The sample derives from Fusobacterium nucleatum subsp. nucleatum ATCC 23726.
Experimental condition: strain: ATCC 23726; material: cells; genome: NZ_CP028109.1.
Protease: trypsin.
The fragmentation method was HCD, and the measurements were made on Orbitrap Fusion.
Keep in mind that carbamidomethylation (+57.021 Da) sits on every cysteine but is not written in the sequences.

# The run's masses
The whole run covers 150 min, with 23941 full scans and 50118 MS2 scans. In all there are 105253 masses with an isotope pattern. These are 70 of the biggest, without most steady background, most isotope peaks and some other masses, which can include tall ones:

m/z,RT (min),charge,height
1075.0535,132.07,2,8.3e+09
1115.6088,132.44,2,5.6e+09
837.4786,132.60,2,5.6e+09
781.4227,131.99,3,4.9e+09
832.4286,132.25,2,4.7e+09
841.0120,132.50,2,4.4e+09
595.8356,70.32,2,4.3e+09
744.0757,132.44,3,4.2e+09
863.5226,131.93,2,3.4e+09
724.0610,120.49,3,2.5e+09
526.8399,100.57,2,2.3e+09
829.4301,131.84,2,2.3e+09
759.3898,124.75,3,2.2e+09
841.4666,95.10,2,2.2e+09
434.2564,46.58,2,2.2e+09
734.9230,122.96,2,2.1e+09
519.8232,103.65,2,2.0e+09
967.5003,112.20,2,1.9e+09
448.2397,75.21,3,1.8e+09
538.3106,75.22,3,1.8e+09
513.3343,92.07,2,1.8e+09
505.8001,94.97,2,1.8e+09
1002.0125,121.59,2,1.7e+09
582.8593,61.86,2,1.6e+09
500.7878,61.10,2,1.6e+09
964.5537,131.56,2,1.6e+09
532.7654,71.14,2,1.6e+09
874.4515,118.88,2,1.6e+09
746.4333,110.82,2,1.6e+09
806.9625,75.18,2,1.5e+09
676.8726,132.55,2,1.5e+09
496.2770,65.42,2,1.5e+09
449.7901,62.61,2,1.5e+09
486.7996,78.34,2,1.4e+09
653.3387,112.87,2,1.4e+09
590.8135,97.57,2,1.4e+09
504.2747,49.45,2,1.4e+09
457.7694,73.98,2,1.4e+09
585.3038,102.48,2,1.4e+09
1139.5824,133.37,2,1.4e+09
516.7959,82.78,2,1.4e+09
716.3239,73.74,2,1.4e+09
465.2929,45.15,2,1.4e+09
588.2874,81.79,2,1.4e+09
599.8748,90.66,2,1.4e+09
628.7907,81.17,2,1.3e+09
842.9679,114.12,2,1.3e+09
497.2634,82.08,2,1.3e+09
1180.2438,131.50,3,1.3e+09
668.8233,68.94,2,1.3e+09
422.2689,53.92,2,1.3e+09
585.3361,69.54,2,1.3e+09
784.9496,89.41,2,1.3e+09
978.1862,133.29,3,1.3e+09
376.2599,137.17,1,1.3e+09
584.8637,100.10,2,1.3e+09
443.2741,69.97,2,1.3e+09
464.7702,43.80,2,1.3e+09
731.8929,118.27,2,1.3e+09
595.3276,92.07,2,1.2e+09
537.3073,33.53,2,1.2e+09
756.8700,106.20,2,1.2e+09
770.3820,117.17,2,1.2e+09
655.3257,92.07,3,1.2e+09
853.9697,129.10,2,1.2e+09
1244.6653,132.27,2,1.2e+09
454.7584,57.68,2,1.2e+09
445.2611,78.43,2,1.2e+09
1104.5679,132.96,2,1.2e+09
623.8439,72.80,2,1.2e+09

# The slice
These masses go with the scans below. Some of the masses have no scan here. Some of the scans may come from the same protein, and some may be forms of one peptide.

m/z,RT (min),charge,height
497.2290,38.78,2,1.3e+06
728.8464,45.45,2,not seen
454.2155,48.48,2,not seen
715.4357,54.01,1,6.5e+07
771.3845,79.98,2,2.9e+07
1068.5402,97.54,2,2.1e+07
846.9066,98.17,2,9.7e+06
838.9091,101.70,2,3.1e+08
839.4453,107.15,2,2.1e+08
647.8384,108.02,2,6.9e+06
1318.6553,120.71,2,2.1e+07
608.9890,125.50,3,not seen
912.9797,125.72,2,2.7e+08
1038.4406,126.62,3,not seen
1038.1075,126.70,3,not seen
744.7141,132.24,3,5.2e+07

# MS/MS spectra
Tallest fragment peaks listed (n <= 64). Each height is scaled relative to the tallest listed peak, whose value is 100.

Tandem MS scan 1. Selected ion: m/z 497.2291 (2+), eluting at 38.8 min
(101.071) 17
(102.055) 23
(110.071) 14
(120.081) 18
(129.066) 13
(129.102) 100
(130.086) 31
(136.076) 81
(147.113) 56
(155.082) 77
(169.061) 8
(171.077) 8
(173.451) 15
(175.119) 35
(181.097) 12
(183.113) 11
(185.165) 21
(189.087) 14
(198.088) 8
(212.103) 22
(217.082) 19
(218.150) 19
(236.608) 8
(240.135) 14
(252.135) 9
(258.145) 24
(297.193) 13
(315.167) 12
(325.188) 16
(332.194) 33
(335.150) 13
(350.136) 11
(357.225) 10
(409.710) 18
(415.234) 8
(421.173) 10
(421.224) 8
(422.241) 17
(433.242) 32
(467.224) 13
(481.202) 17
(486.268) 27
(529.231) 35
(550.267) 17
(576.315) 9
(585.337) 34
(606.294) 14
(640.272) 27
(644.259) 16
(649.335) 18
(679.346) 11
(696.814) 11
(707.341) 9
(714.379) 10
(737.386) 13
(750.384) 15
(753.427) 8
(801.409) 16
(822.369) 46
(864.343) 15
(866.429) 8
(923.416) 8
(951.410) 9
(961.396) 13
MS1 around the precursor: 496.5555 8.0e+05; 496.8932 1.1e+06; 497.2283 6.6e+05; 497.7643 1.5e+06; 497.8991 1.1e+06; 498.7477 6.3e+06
Possible sequences:
1. TGQKEDCR | 0.25
Source protein: Domain family protein, SNF2 family (HMPREF3221_01714, A0A133NQT5), if the peptide is right
Fragment ions: {"101.07": "Imm-Q", "102.06": "Imm-E", "175.12": "y1", "335.15": "y2", "415.23": "b4"}

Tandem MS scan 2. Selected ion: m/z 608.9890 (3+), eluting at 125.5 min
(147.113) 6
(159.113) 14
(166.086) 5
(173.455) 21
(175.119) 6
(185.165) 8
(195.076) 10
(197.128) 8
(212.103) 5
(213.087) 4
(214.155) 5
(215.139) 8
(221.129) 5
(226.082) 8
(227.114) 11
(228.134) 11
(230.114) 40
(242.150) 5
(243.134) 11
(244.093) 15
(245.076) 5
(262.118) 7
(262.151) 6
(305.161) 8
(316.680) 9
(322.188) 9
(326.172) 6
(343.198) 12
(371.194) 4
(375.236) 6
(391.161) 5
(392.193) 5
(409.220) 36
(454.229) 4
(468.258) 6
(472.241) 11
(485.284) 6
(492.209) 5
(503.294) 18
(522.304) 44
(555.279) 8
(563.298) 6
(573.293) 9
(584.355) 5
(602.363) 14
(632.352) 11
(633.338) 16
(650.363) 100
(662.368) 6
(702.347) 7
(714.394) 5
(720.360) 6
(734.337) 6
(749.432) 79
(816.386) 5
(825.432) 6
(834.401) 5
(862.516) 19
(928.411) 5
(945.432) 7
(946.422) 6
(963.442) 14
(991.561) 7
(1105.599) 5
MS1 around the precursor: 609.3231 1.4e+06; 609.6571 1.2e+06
Possible sequences:
1. TQLETFNELVQLSRF | 0.99
Source protein: 2-hydroxyglutaryl-CoA dehydratase D-component (hgdB, D5RC19)
Fragment ions: {"166.09": "y1", "212.10": "b2-H2O", "213.09": "b2-NH3", "214.16": "int. QL-CO", "215.14": "int. LE-CO", "226.08": "int. NE-H2O", "228.13": "int. VQ", "230.11": "b2", "242.15": "int. QL", "243.13": "int. LE", "244.09": "int. NE", "262.12": "int. FN", "305.16": "y2-NH3", "316.68": "y5-H2O^2", "322.19": "y2", "326.17": "b3-NH3", "343.20": "b3", "371.19": "int. QLE", "391.16": "int. FNE", "392.19": "y3-NH3", "409.22": "y3", "454.23": "b4-H2O", "472.24": "b4", "485.28": "int. QLSR", "492.21": "int. ETFN", "522.30": "y4", "555.28": "b5-H2O", "573.29": "b5", "632.35": "y5-H2O", "633.34": "y5-NH3", "650.36": "y5", "702.35": "b6-H2O", "720.36": "b6", "749.43": "y6", "816.39": "b7-H2O", "834.40": "b7", "862.52": "y7", "945.43": "b8-H2O", "946.42": "b8-NH3", "963.44": "b8", "991.56": "y8", "1105.60": "y9"}

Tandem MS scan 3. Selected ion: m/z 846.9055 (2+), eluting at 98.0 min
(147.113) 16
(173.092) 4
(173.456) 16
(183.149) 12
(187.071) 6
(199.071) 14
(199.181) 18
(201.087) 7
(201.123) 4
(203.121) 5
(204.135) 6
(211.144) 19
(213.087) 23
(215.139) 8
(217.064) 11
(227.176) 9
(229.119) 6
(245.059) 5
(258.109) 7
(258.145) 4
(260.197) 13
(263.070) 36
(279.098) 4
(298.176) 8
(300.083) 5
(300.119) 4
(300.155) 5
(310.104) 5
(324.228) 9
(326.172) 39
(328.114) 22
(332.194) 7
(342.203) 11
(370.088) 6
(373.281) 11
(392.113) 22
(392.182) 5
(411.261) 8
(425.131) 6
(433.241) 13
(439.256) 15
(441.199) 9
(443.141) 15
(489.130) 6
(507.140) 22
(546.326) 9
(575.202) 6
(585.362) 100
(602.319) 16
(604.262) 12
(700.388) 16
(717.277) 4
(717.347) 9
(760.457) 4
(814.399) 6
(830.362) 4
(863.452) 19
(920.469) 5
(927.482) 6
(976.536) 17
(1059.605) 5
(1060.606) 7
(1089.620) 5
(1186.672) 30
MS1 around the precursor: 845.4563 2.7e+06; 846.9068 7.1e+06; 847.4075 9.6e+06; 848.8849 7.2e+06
Possible sequences:
1. M[+15.9949]DEDPLLYDPDIIK | 0.99
Source protein: 2-hydroxyglutaryl-CoA dehydratase D-component (hgdB, D5RC19)
Fragment ions: {"147.11": "y1", "183.15": "int. PL-CO", "199.07": "b2-CH4SO", "199.18": "int. LL-CO", "201.12": "int. DI-CO", "211.14": "int. PL", "213.09": "int. DP", "227.18": "int. LL", "229.12": "int. DI", "245.06": "b2-H2O", "260.20": "y2", "263.07": "b2", "279.10": "int. YD", "324.23": "int. PLL", "326.17": "int. DPL", "328.11": "b3-CH4SO", "342.20": "int. DII", "373.28": "y3", "392.11": "b3", "392.18": "int. LYD", "439.26": "int. DPLL", "441.20": "int. DPDI", "443.14": "b4-CH4SO", "489.13": "b4-H2O", "507.14": "b4", "585.36": "y5", "602.32": "int. PLLYD", "700.39": "y6", "717.28": "b6", "830.36": "b7", "863.45": "y7", "976.54": "y8", "1089.62": "y9", "1186.67": "y10"}

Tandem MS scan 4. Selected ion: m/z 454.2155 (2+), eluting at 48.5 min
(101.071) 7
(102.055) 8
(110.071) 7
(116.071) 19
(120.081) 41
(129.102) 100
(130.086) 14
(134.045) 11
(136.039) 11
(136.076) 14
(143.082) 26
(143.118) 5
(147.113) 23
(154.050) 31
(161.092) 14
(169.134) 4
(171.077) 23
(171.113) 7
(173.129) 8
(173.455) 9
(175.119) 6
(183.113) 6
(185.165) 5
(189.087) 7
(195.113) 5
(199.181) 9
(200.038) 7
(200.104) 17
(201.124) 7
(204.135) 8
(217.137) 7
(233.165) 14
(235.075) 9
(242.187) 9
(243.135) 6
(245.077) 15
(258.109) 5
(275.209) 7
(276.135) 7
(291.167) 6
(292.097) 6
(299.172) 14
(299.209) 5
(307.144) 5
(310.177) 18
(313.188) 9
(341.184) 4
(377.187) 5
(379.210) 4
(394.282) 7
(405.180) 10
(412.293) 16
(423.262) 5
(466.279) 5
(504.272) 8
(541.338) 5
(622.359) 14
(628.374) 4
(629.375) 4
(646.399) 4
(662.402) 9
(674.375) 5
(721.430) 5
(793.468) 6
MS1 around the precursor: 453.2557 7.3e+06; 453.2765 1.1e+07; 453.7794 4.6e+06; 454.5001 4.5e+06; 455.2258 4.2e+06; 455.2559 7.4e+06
Possible sequences: not identified

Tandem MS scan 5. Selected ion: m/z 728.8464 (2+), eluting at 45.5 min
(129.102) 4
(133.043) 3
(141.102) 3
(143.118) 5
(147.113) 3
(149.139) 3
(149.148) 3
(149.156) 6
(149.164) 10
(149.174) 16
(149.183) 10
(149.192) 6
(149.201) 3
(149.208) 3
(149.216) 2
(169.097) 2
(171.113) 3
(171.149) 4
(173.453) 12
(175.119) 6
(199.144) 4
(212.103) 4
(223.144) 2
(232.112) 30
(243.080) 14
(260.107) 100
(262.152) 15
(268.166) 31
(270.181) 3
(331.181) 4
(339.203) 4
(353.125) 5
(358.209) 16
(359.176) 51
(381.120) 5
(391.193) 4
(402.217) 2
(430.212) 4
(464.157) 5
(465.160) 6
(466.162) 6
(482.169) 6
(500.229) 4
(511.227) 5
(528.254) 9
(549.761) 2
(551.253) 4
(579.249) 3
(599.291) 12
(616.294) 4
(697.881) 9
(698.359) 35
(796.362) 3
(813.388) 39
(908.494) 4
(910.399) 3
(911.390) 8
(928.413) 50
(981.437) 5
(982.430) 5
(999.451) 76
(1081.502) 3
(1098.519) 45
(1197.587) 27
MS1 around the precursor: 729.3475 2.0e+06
Possible sequences:
1. VCVVADDVAHESR | 0.99
Source protein: 2-hydroxyglutaryl-CoA dehydratase D-component (hgdB, D5RC19)
Fragment ions: {"133.04": "Imm-C(cam)", "143.12": "int. VA-CO", "171.11": "int. VA", "171.15": "int. VV-CO", "175.12": "y1", "199.14": "int. VV", "232.11": "a2", "260.11": "b2", "262.15": "y2", "270.18": "int. VVA", "331.18": "a3", "359.18": "b3", "391.19": "y3", "430.21": "int. CVVA", "500.23": "y9^2", "511.23": "y4-NH3", "528.25": "y4", "549.76": "y10^2", "599.29": "y5", "698.36": "y6", "796.36": "y7-NH3", "813.39": "y7", "910.40": "y8-H2O", "911.39": "y8-NH3", "928.41": "y8", "981.44": "y9-H2O", "982.43": "y9-NH3", "999.45": "y9", "1081.50": "y10-NH3", "1098.52": "y10", "1197.59": "y11"}

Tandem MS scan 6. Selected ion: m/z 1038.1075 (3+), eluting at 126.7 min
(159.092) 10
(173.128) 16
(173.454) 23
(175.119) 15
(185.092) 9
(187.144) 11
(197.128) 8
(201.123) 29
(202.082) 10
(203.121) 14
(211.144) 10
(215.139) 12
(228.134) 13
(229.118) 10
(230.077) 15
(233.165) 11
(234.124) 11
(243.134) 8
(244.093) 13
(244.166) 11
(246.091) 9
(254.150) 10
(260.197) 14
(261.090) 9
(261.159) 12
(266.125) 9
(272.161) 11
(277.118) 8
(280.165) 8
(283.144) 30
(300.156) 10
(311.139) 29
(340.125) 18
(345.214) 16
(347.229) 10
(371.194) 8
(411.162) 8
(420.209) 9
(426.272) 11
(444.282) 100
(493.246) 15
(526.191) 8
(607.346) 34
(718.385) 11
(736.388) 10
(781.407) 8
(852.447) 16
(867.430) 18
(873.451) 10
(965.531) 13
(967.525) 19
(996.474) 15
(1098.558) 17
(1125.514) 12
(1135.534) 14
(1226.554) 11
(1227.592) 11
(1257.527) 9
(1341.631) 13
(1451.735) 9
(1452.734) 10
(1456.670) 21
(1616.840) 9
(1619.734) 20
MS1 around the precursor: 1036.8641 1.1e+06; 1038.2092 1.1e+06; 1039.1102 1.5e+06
Possible sequences:
1. ENNADGCLLFMMNFNDTEEMEYPSLK | 0.90
Source protein: 2-hydroxyglutaryl-CoA dehydratase D-component (hgdB, D5RC19)
Fragment ions: {"244.09": "b2", "260.20": "y2", "340.13": "b3-H2O", "347.23": "y3", "411.16": "b4-H2O", "426.27": "y4-H2O", "444.28": "y4", "526.19": "b5-H2O", "607.35": "y5", "736.39": "y6", "867.43": "y7", "996.47": "y8", "1125.51": "y9", "1226.55": "y10"}

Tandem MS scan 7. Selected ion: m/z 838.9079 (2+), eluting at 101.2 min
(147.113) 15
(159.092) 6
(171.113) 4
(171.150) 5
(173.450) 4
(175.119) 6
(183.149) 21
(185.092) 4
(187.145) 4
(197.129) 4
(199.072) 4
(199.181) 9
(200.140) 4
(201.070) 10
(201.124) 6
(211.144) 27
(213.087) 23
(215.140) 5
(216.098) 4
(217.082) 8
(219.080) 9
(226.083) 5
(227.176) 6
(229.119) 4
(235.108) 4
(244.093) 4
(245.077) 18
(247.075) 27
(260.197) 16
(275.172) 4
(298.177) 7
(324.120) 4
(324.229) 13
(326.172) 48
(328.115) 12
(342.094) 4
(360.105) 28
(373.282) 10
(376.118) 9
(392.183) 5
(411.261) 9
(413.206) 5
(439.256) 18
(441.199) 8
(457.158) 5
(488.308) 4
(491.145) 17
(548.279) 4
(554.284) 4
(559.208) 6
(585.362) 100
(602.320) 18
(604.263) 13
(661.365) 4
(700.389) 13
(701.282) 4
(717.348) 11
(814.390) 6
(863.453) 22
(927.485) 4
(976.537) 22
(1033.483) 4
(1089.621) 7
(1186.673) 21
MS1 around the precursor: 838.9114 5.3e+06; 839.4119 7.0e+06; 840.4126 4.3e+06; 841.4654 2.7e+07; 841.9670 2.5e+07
Against scan 3, the neutral mass is about 16.00 Da lighter. Recurring here: that scan's y2, y3, y5, y6, y7, y8, y9 and y10. Shifted by that mass: that scan's b2 to 247.08, b3 to 376.12, b4 to 491.15, b6 to 701.28.
Possible sequences:
1. MDEDPLLYDPDIIK | 0.99
Source protein: 2-hydroxyglutaryl-CoA dehydratase D-component (hgdB, D5RC19)
Fragment ions: {"147.11": "y1", "183.15": "int. PL-CO", "185.09": "int. DP-CO", "199.18": "int. LL-CO", "201.12": "int. DI-CO", "211.14": "int. PL", "213.09": "int. DP", "217.08": "int. DE-CO", "219.08": "a2", "227.18": "int. LL", "229.12": "int. DI", "245.08": "int. DE", "247.08": "b2", "260.20": "y2", "324.23": "int. PLL", "326.17": "int. DPL", "328.12": "int. DPD", "342.09": "int. DED-H2O", "360.11": "int. DED", "373.28": "y3", "376.12": "b3", "392.18": "int. LYD", "439.26": "int. DPLL", "441.20": "int. DPDI", "457.16": "int. DEDP", "488.31": "y4", "491.15": "b4", "585.36": "y5", "602.32": "int. PLLYD", "700.39": "y6", "701.28": "b6", "863.45": "y7", "976.54": "y8", "1089.62": "y9", "1186.67": "y10"}

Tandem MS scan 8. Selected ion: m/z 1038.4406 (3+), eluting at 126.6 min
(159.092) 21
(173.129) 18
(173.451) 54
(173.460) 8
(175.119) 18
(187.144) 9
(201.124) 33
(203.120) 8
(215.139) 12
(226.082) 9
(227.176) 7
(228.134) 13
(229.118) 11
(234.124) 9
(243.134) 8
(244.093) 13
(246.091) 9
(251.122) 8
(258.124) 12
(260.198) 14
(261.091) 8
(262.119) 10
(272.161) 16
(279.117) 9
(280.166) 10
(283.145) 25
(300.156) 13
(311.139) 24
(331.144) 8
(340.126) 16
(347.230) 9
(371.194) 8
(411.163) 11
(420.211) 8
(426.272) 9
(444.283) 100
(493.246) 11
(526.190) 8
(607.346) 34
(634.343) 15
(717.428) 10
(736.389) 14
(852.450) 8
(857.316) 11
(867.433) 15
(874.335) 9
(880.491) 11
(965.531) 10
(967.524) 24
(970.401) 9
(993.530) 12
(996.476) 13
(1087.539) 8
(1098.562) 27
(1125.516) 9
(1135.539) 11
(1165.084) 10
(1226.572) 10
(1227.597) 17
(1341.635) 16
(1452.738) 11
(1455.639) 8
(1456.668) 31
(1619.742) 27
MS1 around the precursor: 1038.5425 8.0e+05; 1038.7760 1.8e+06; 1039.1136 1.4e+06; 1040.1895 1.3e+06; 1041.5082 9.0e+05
Possible sequences:
1. ENNADGCLLFMMNFNDTEEMEYPSLK selected as M+1 | 0.85
Source protein: 2-hydroxyglutaryl-CoA dehydratase D-component (hgdB, D5RC19)
Fragment ions: {"226.08": "b2-H2O", "244.09": "b2", "260.20": "y2", "331.14": "int. GCL", "340.13": "b3-H2O", "347.23": "y3", "411.16": "b4-H2O", "426.27": "y4-H2O", "444.28": "y4", "526.19": "b5-H2O", "607.35": "y5", "736.39": "y6", "857.32": "b8-NH3", "867.43": "y7", "874.34": "b8", "970.40": "b9-NH3", "996.48": "y8", "1125.52": "y9", "1226.57": "y10", "1455.64": "y12"}

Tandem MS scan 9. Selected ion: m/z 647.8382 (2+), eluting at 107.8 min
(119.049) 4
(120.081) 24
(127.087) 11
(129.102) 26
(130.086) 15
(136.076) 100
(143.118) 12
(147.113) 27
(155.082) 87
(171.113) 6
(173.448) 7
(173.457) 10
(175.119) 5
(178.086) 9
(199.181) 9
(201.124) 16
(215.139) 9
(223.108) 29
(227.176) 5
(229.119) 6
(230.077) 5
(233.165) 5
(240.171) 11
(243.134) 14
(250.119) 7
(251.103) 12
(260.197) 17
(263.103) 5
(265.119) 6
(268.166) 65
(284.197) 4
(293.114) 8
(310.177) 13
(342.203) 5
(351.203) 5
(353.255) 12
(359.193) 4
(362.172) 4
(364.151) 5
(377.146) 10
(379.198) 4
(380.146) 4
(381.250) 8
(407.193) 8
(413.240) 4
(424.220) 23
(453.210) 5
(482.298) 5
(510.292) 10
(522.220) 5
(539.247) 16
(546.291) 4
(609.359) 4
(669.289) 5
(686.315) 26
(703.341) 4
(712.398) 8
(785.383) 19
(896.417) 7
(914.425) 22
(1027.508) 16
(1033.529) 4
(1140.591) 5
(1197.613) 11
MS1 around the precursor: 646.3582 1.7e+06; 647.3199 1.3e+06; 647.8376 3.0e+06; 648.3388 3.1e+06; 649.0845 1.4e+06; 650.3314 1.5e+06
Possible sequences:
1. PGLLEVFDNYK | 0.99
Source protein: 2-hydroxyglutaryl-CoA dehydratase D-component (hgdB, D5RC19)
Fragment ions: {"120.08": "Imm-F", "127.09": "a2", "129.10": "y1-H2O", "130.09": "y1-NH3", "136.08": "Imm-Y", "143.12": "int. GL-CO", "147.11": "y1", "155.08": "b2", "171.11": "int. GL", "199.18": "int. LL-CO", "201.12": "int. EV-CO", "215.14": "int. LE-CO", "227.18": "int. LL", "229.12": "int. EV", "230.08": "int. DN", "240.17": "a3", "243.13": "int. LE", "263.10": "int. FD", "268.17": "b3", "284.20": "int. GLL", "310.18": "y2", "342.20": "int. LEV", "353.26": "a4", "362.17": "int. VFD", "377.15": "int. FDN", "381.25": "b4", "407.19": "y3-NH3", "413.24": "int. GLLE", "424.22": "y3", "482.30": "a5", "510.29": "b5", "522.22": "y4-NH3", "539.25": "y4", "609.36": "b6", "669.29": "y5-NH3", "686.32": "y5", "785.38": "y6", "896.42": "y7-H2O", "914.43": "y7", "1027.51": "y8", "1140.59": "y9", "1197.61": "y10"}

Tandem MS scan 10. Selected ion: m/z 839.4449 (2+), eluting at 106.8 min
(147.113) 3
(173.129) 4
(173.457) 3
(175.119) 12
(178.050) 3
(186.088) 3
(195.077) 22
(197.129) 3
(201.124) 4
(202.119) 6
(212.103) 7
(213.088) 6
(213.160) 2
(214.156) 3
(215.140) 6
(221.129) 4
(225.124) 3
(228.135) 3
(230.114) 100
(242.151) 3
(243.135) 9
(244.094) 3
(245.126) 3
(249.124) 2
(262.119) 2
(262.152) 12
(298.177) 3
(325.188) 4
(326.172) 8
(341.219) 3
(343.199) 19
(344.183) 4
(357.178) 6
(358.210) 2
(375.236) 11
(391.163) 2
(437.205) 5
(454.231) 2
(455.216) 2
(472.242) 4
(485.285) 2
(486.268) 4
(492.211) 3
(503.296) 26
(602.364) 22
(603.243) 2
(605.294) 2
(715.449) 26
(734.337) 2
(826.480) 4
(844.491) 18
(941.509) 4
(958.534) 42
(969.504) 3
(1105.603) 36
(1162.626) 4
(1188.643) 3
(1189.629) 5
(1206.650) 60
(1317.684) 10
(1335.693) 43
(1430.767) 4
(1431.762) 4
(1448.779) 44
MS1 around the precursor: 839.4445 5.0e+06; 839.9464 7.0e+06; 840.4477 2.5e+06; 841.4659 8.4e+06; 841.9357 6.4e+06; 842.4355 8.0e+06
Against scan 2, this peptide measures about 147.07 Da lighter. The peaks in common include scan 2's b2, b3 and b4. Moved by the same mass: scan 2's y2 to 175.12 (y1 here), y3 to 262.15 (y2 here), y4 to 375.24 (y3 here), y5 to 503.30 (y4 here), y6 to 602.36 (y5 here).
Possible sequences:
1. TQLETFNELVQLSR | 0.99
Source protein: 2-hydroxyglutaryl-CoA dehydratase D-component (hgdB, D5RC19)
Fragment ions: {"173.13": "int. LS-CO", "175.12": "y1", "201.12": "int. LS", "202.12": "a2", "212.10": "b2-H2O", "213.09": "b2-NH3", "213.16": "int. LV", "214.16": "int. QL-CO", "215.14": "int. LE-CO", "221.13": "int. TF-CO", "225.12": "int. LE-H2O", "228.14": "int. VQ", "230.11": "b2", "242.15": "int. QL", "243.14": "int. LE", "244.09": "int. NE", "245.13": "y2-NH3", "249.12": "int. TF", "262.12": "int. FN", "262.15": "y2", "325.19": "b3-H2O", "326.17": "b3-NH3", "341.22": "int. LVQ", "343.20": "b3", "344.18": "int. LET", "357.18": "int. NEL", "358.21": "y3-NH3", "375.24": "y3", "391.16": "int. FNE", "454.23": "b4-H2O", "455.22": "b4-NH3", "472.24": "b4", "485.29": "y4-H2O", "486.27": "y4-NH3", "492.21": "int. ETFN", "503.30": "y4", "602.36": "y5", "715.45": "y6", "826.48": "y7-H2O", "844.49": "y7", "941.51": "y8-NH3", "958.53": "y8", "1105.60": "y9", "1188.64": "y10-H2O", "1189.63": "y10-NH3", "1206.65": "y10", "1317.68": "y11-H2O", "1335.69": "y11", "1430.77": "y12-H2O", "1431.76": "y12-NH3", "1448.78": "y12"}

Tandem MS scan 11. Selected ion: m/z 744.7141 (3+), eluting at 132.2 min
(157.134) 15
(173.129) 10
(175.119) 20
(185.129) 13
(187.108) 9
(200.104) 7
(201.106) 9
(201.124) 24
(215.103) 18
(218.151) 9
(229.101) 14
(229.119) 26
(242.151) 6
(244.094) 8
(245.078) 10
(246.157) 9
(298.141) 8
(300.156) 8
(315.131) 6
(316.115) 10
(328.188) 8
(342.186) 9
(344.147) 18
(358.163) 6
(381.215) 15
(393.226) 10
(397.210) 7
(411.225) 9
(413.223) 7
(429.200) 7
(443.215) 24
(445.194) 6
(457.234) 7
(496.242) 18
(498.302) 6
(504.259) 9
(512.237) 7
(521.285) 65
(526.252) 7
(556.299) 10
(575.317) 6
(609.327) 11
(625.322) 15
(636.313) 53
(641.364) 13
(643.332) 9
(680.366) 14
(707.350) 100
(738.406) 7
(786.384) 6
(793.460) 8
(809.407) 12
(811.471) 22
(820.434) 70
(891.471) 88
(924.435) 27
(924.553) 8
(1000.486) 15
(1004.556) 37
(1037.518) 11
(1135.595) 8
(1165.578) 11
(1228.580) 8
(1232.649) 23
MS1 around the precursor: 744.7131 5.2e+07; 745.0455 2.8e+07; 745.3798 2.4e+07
Possible sequences:
1. VDIDLSIEDPMLALADQFAR | 0.99
Source protein: 2-hydroxyglutaryl-CoA dehydratase D-component (hgdB, D5RC19)
Fragment ions: {"157.13": "int. LA-CO", "173.13": "int. LS-CO", "175.12": "y1", "185.13": "int. LA", "187.11": "a2", "201.11": "int. PM-CO", "201.12": "int. LS", "215.10": "b2", "229.10": "int. PM", "229.12": "int. DI", "244.09": "int. DQ", "245.08": "int. ED", "246.16": "y2", "300.16": "int. LAD", "315.13": "int. ADQ", "328.19": "b3", "342.19": "int. PML", "344.15": "int. DID", "358.16": "int. IED", "393.23": "y3", "413.22": "int. PMLA", "443.22": "b4", "445.19": "int. SIED", "457.23": "int. DIDL", "504.26": "y4-NH3", "521.29": "y4", "556.30": "b5", "625.32": "b6-H2O", "636.31": "y5", "643.33": "b6", "707.35": "y6", "738.41": "b7-H2O", "820.43": "y7", "891.47": "y8", "1000.49": "b9", "1004.56": "y9", "1135.60": "y10", "1228.58": "b11", "1232.65": "y11"}
Apparently also in the isolation window: IGIASQALGIAAGALDEAINYAK (3+, m/z 744.08): y2 218.15, y3 381.22, b7 641.36, b9 811.47, b10 924.55

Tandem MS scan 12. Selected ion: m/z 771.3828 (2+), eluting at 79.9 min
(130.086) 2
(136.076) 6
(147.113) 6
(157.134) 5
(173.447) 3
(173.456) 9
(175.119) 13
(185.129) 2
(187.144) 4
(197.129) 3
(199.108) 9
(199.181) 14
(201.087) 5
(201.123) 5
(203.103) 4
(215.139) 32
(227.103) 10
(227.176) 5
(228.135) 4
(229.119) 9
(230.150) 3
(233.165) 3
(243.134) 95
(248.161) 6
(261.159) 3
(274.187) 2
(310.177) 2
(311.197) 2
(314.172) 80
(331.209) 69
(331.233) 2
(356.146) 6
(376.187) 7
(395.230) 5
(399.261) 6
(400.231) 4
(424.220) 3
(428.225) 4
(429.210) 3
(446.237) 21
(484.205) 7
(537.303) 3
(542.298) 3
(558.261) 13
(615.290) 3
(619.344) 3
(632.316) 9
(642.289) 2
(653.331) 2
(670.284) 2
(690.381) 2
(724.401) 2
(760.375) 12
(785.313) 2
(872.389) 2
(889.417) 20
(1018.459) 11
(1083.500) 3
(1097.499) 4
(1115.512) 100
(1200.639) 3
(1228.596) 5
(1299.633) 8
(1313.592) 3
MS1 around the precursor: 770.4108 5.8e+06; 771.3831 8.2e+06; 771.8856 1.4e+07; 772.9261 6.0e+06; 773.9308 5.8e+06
Possible sequences:
1. LEALPEEQWDGVR | 0.99
Source protein: 2-hydroxyglutaryl-CoA dehydratase D-component (hgdB, D5RC19)
Fragment ions: {"157.13": "int. AL-CO", "175.12": "y1", "185.13": "int. AL", "199.11": "int. PE-CO", "201.09": "int. EA", "215.14": "a2", "227.10": "int. PE", "243.13": "b2", "274.19": "y2", "314.17": "b3", "331.21": "y3", "356.15": "int. PEE", "428.23": "y4-H2O", "429.21": "y4-NH3", "446.24": "y4", "484.21": "int. PEEQ", "558.26": "y9^2", "615.29": "y5-NH3", "632.32": "y5", "670.28": "int. PEEQW", "760.38": "y6", "785.31": "int. PEEQWD", "872.39": "y7-NH3", "889.42": "y7", "1018.46": "y8", "1097.50": "y9-H2O", "1115.51": "y9", "1228.60": "y10", "1299.63": "y11"}

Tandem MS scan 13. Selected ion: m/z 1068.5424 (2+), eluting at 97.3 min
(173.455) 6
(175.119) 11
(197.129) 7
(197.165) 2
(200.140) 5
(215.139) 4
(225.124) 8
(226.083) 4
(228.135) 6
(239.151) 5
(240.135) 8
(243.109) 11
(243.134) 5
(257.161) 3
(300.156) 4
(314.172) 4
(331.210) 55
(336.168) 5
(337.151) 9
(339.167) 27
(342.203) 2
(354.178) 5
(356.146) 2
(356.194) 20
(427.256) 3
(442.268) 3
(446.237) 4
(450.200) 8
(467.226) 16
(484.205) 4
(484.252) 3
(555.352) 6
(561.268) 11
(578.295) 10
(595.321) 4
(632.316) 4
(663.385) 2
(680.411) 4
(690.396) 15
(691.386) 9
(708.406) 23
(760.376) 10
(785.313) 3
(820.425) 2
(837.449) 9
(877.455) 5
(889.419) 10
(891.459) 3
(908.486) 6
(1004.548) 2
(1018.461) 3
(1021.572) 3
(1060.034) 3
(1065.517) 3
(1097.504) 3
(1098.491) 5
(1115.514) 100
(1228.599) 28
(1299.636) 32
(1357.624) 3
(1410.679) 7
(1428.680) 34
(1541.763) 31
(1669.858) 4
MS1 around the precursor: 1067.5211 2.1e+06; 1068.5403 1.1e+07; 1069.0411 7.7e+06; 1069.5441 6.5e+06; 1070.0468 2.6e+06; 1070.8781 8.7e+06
Relative to scan 12, the neutral mass is about 594.32 Da heavier. The peaks in common include scan 12's y4, y5, y6, y7, y8, y9, y10 and y11. Shifted by that mass: that scan's b2 to 837.45 (b7 here), b3 to 908.49 (b8 here).
Possible sequences:
1. [-17.0265]-QLNQKLEALPEEQWDGVR | 0.99
Source protein: 2-hydroxyglutaryl-CoA dehydratase D-component (hgdB, D5RC19)
Fragment ions: {"175.12": "y1", "197.13": "a2", "200.14": "int. LN-CO", "215.14": "int. LE-CO", "225.12": "b2", "228.14": "int. LN", "243.11": "int. NQ", "243.13": "int. LE", "257.16": "y2-NH3", "314.17": "int. LEA", "331.21": "y3", "339.17": "b3", "356.15": "int. PEE", "356.19": "int. LNQ", "427.26": "int. LEAL", "442.27": "int. KLEA", "446.24": "y4", "450.20": "b4-NH3", "467.23": "b4", "484.21": "int. PEEQ", "578.30": "b5-NH3", "595.32": "b5", "632.32": "y5", "680.41": "a6", "690.40": "b6-H2O", "708.41": "b6", "760.38": "y6", "785.31": "int. PEEQWD", "820.43": "b7-NH3", "837.45": "b7", "889.42": "y7", "891.46": "b8-NH3", "908.49": "b8", "1004.55": "b9-NH3", "1018.46": "y8", "1021.57": "b9", "1060.03": "precursor-NH3^2", "1097.50": "y9-H2O", "1098.49": "y9-NH3", "1115.51": "y9", "1228.60": "y10", "1299.64": "y11", "1410.68": "y12-H2O", "1428.68": "y12", "1541.76": "y13", "1669.86": "y14"}

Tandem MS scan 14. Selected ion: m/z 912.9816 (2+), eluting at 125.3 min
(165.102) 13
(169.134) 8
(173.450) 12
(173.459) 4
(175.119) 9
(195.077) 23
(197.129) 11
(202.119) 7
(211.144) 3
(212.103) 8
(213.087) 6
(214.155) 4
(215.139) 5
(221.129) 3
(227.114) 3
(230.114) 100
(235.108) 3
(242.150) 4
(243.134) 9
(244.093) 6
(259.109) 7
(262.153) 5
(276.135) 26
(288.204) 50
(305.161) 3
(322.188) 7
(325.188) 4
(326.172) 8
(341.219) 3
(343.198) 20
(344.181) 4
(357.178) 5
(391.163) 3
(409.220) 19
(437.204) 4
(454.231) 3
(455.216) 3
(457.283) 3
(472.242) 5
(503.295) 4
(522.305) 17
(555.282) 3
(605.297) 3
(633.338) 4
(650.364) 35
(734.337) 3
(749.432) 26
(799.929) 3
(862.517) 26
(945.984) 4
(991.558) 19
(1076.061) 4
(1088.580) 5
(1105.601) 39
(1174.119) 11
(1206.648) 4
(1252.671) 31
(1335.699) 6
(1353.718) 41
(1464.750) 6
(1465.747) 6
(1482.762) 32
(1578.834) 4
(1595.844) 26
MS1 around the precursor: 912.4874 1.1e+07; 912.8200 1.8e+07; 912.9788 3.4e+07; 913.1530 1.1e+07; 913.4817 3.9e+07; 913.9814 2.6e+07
Same neutral mass as scan 2, in a different charge state and at about the same time. Recurring here: scan 2's y2, y3, y4, y5, y6, y7, y8 and y9.
Possible sequences:
1. TQLETFNELVQLSRF | 0.99
Source protein: 2-hydroxyglutaryl-CoA dehydratase D-component (hgdB, D5RC19)
Fragment ions: {"202.12": "a2", "212.10": "b2-H2O", "213.09": "b2-NH3", "214.16": "int. QL-CO", "215.14": "int. LE-CO", "230.11": "b2", "242.15": "int. QL", "243.13": "int. LE", "244.09": "int. NE", "305.16": "y2-NH3", "322.19": "y2", "325.19": "b3-H2O", "326.17": "b3-NH3", "341.22": "int. LVQ", "343.20": "b3", "344.18": "int. LET", "357.18": "int. NEL", "391.16": "int. FNE", "409.22": "y3", "454.23": "b4-H2O", "455.22": "b4-NH3", "472.24": "b4", "522.31": "y4", "555.28": "b5-H2O", "633.34": "y5-NH3", "650.36": "y5", "749.43": "y6", "862.52": "y7", "991.56": "y8", "1088.58": "y9-NH3", "1105.60": "y9", "1252.67": "y10", "1335.70": "y11-H2O", "1353.72": "y11", "1464.75": "y12-H2O", "1465.75": "y12-NH3", "1482.76": "y12", "1595.84": "y13"}

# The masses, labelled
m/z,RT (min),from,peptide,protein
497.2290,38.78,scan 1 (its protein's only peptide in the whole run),TGQKEDCR (only a guess),"Domain family protein, SNF2 family (A0A133NQT5), if the peptide is right (rests on one peptide)"
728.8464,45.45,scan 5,VCVVADDVAHESR,hgdB
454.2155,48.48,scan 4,unlabelled,-
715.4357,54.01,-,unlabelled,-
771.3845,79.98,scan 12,LEALPEEQWDGVR,hgdB
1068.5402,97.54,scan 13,[-17.0265]-QLNQKLEALPEEQWDGVR,hgdB
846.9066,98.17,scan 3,M[+15.9949]DEDPLLYDPDIIK,hgdB
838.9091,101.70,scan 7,MDEDPLLYDPDIIK,hgdB
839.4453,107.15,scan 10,TQLETFNELVQLSR,hgdB
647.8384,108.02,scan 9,PGLLEVFDNYK,hgdB
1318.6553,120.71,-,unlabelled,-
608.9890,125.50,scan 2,TQLETFNELVQLSRF,hgdB
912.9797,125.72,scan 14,TQLETFNELVQLSRF,hgdB
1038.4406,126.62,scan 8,ENNADGCLLFMMNFNDTEEMEYPSLK selected as M+1,hgdB
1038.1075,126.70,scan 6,ENNADGCLLFMMNFNDTEEMEYPSLK,hgdB
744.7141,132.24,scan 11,VDIDLSIEDPMLALADQFAR,hgdB

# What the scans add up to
- Scans 2, 3, 5, 6, 7, 8, 9, 10, 11, 12, 13 and 14: 9 peptides of 2-hydroxyglutaryl-CoA dehydratase D-component (hgdB, D5RC19). These scans cover residues 217-234, 245-268, 272-305, 316-341 and 368-382 of its 382 residues.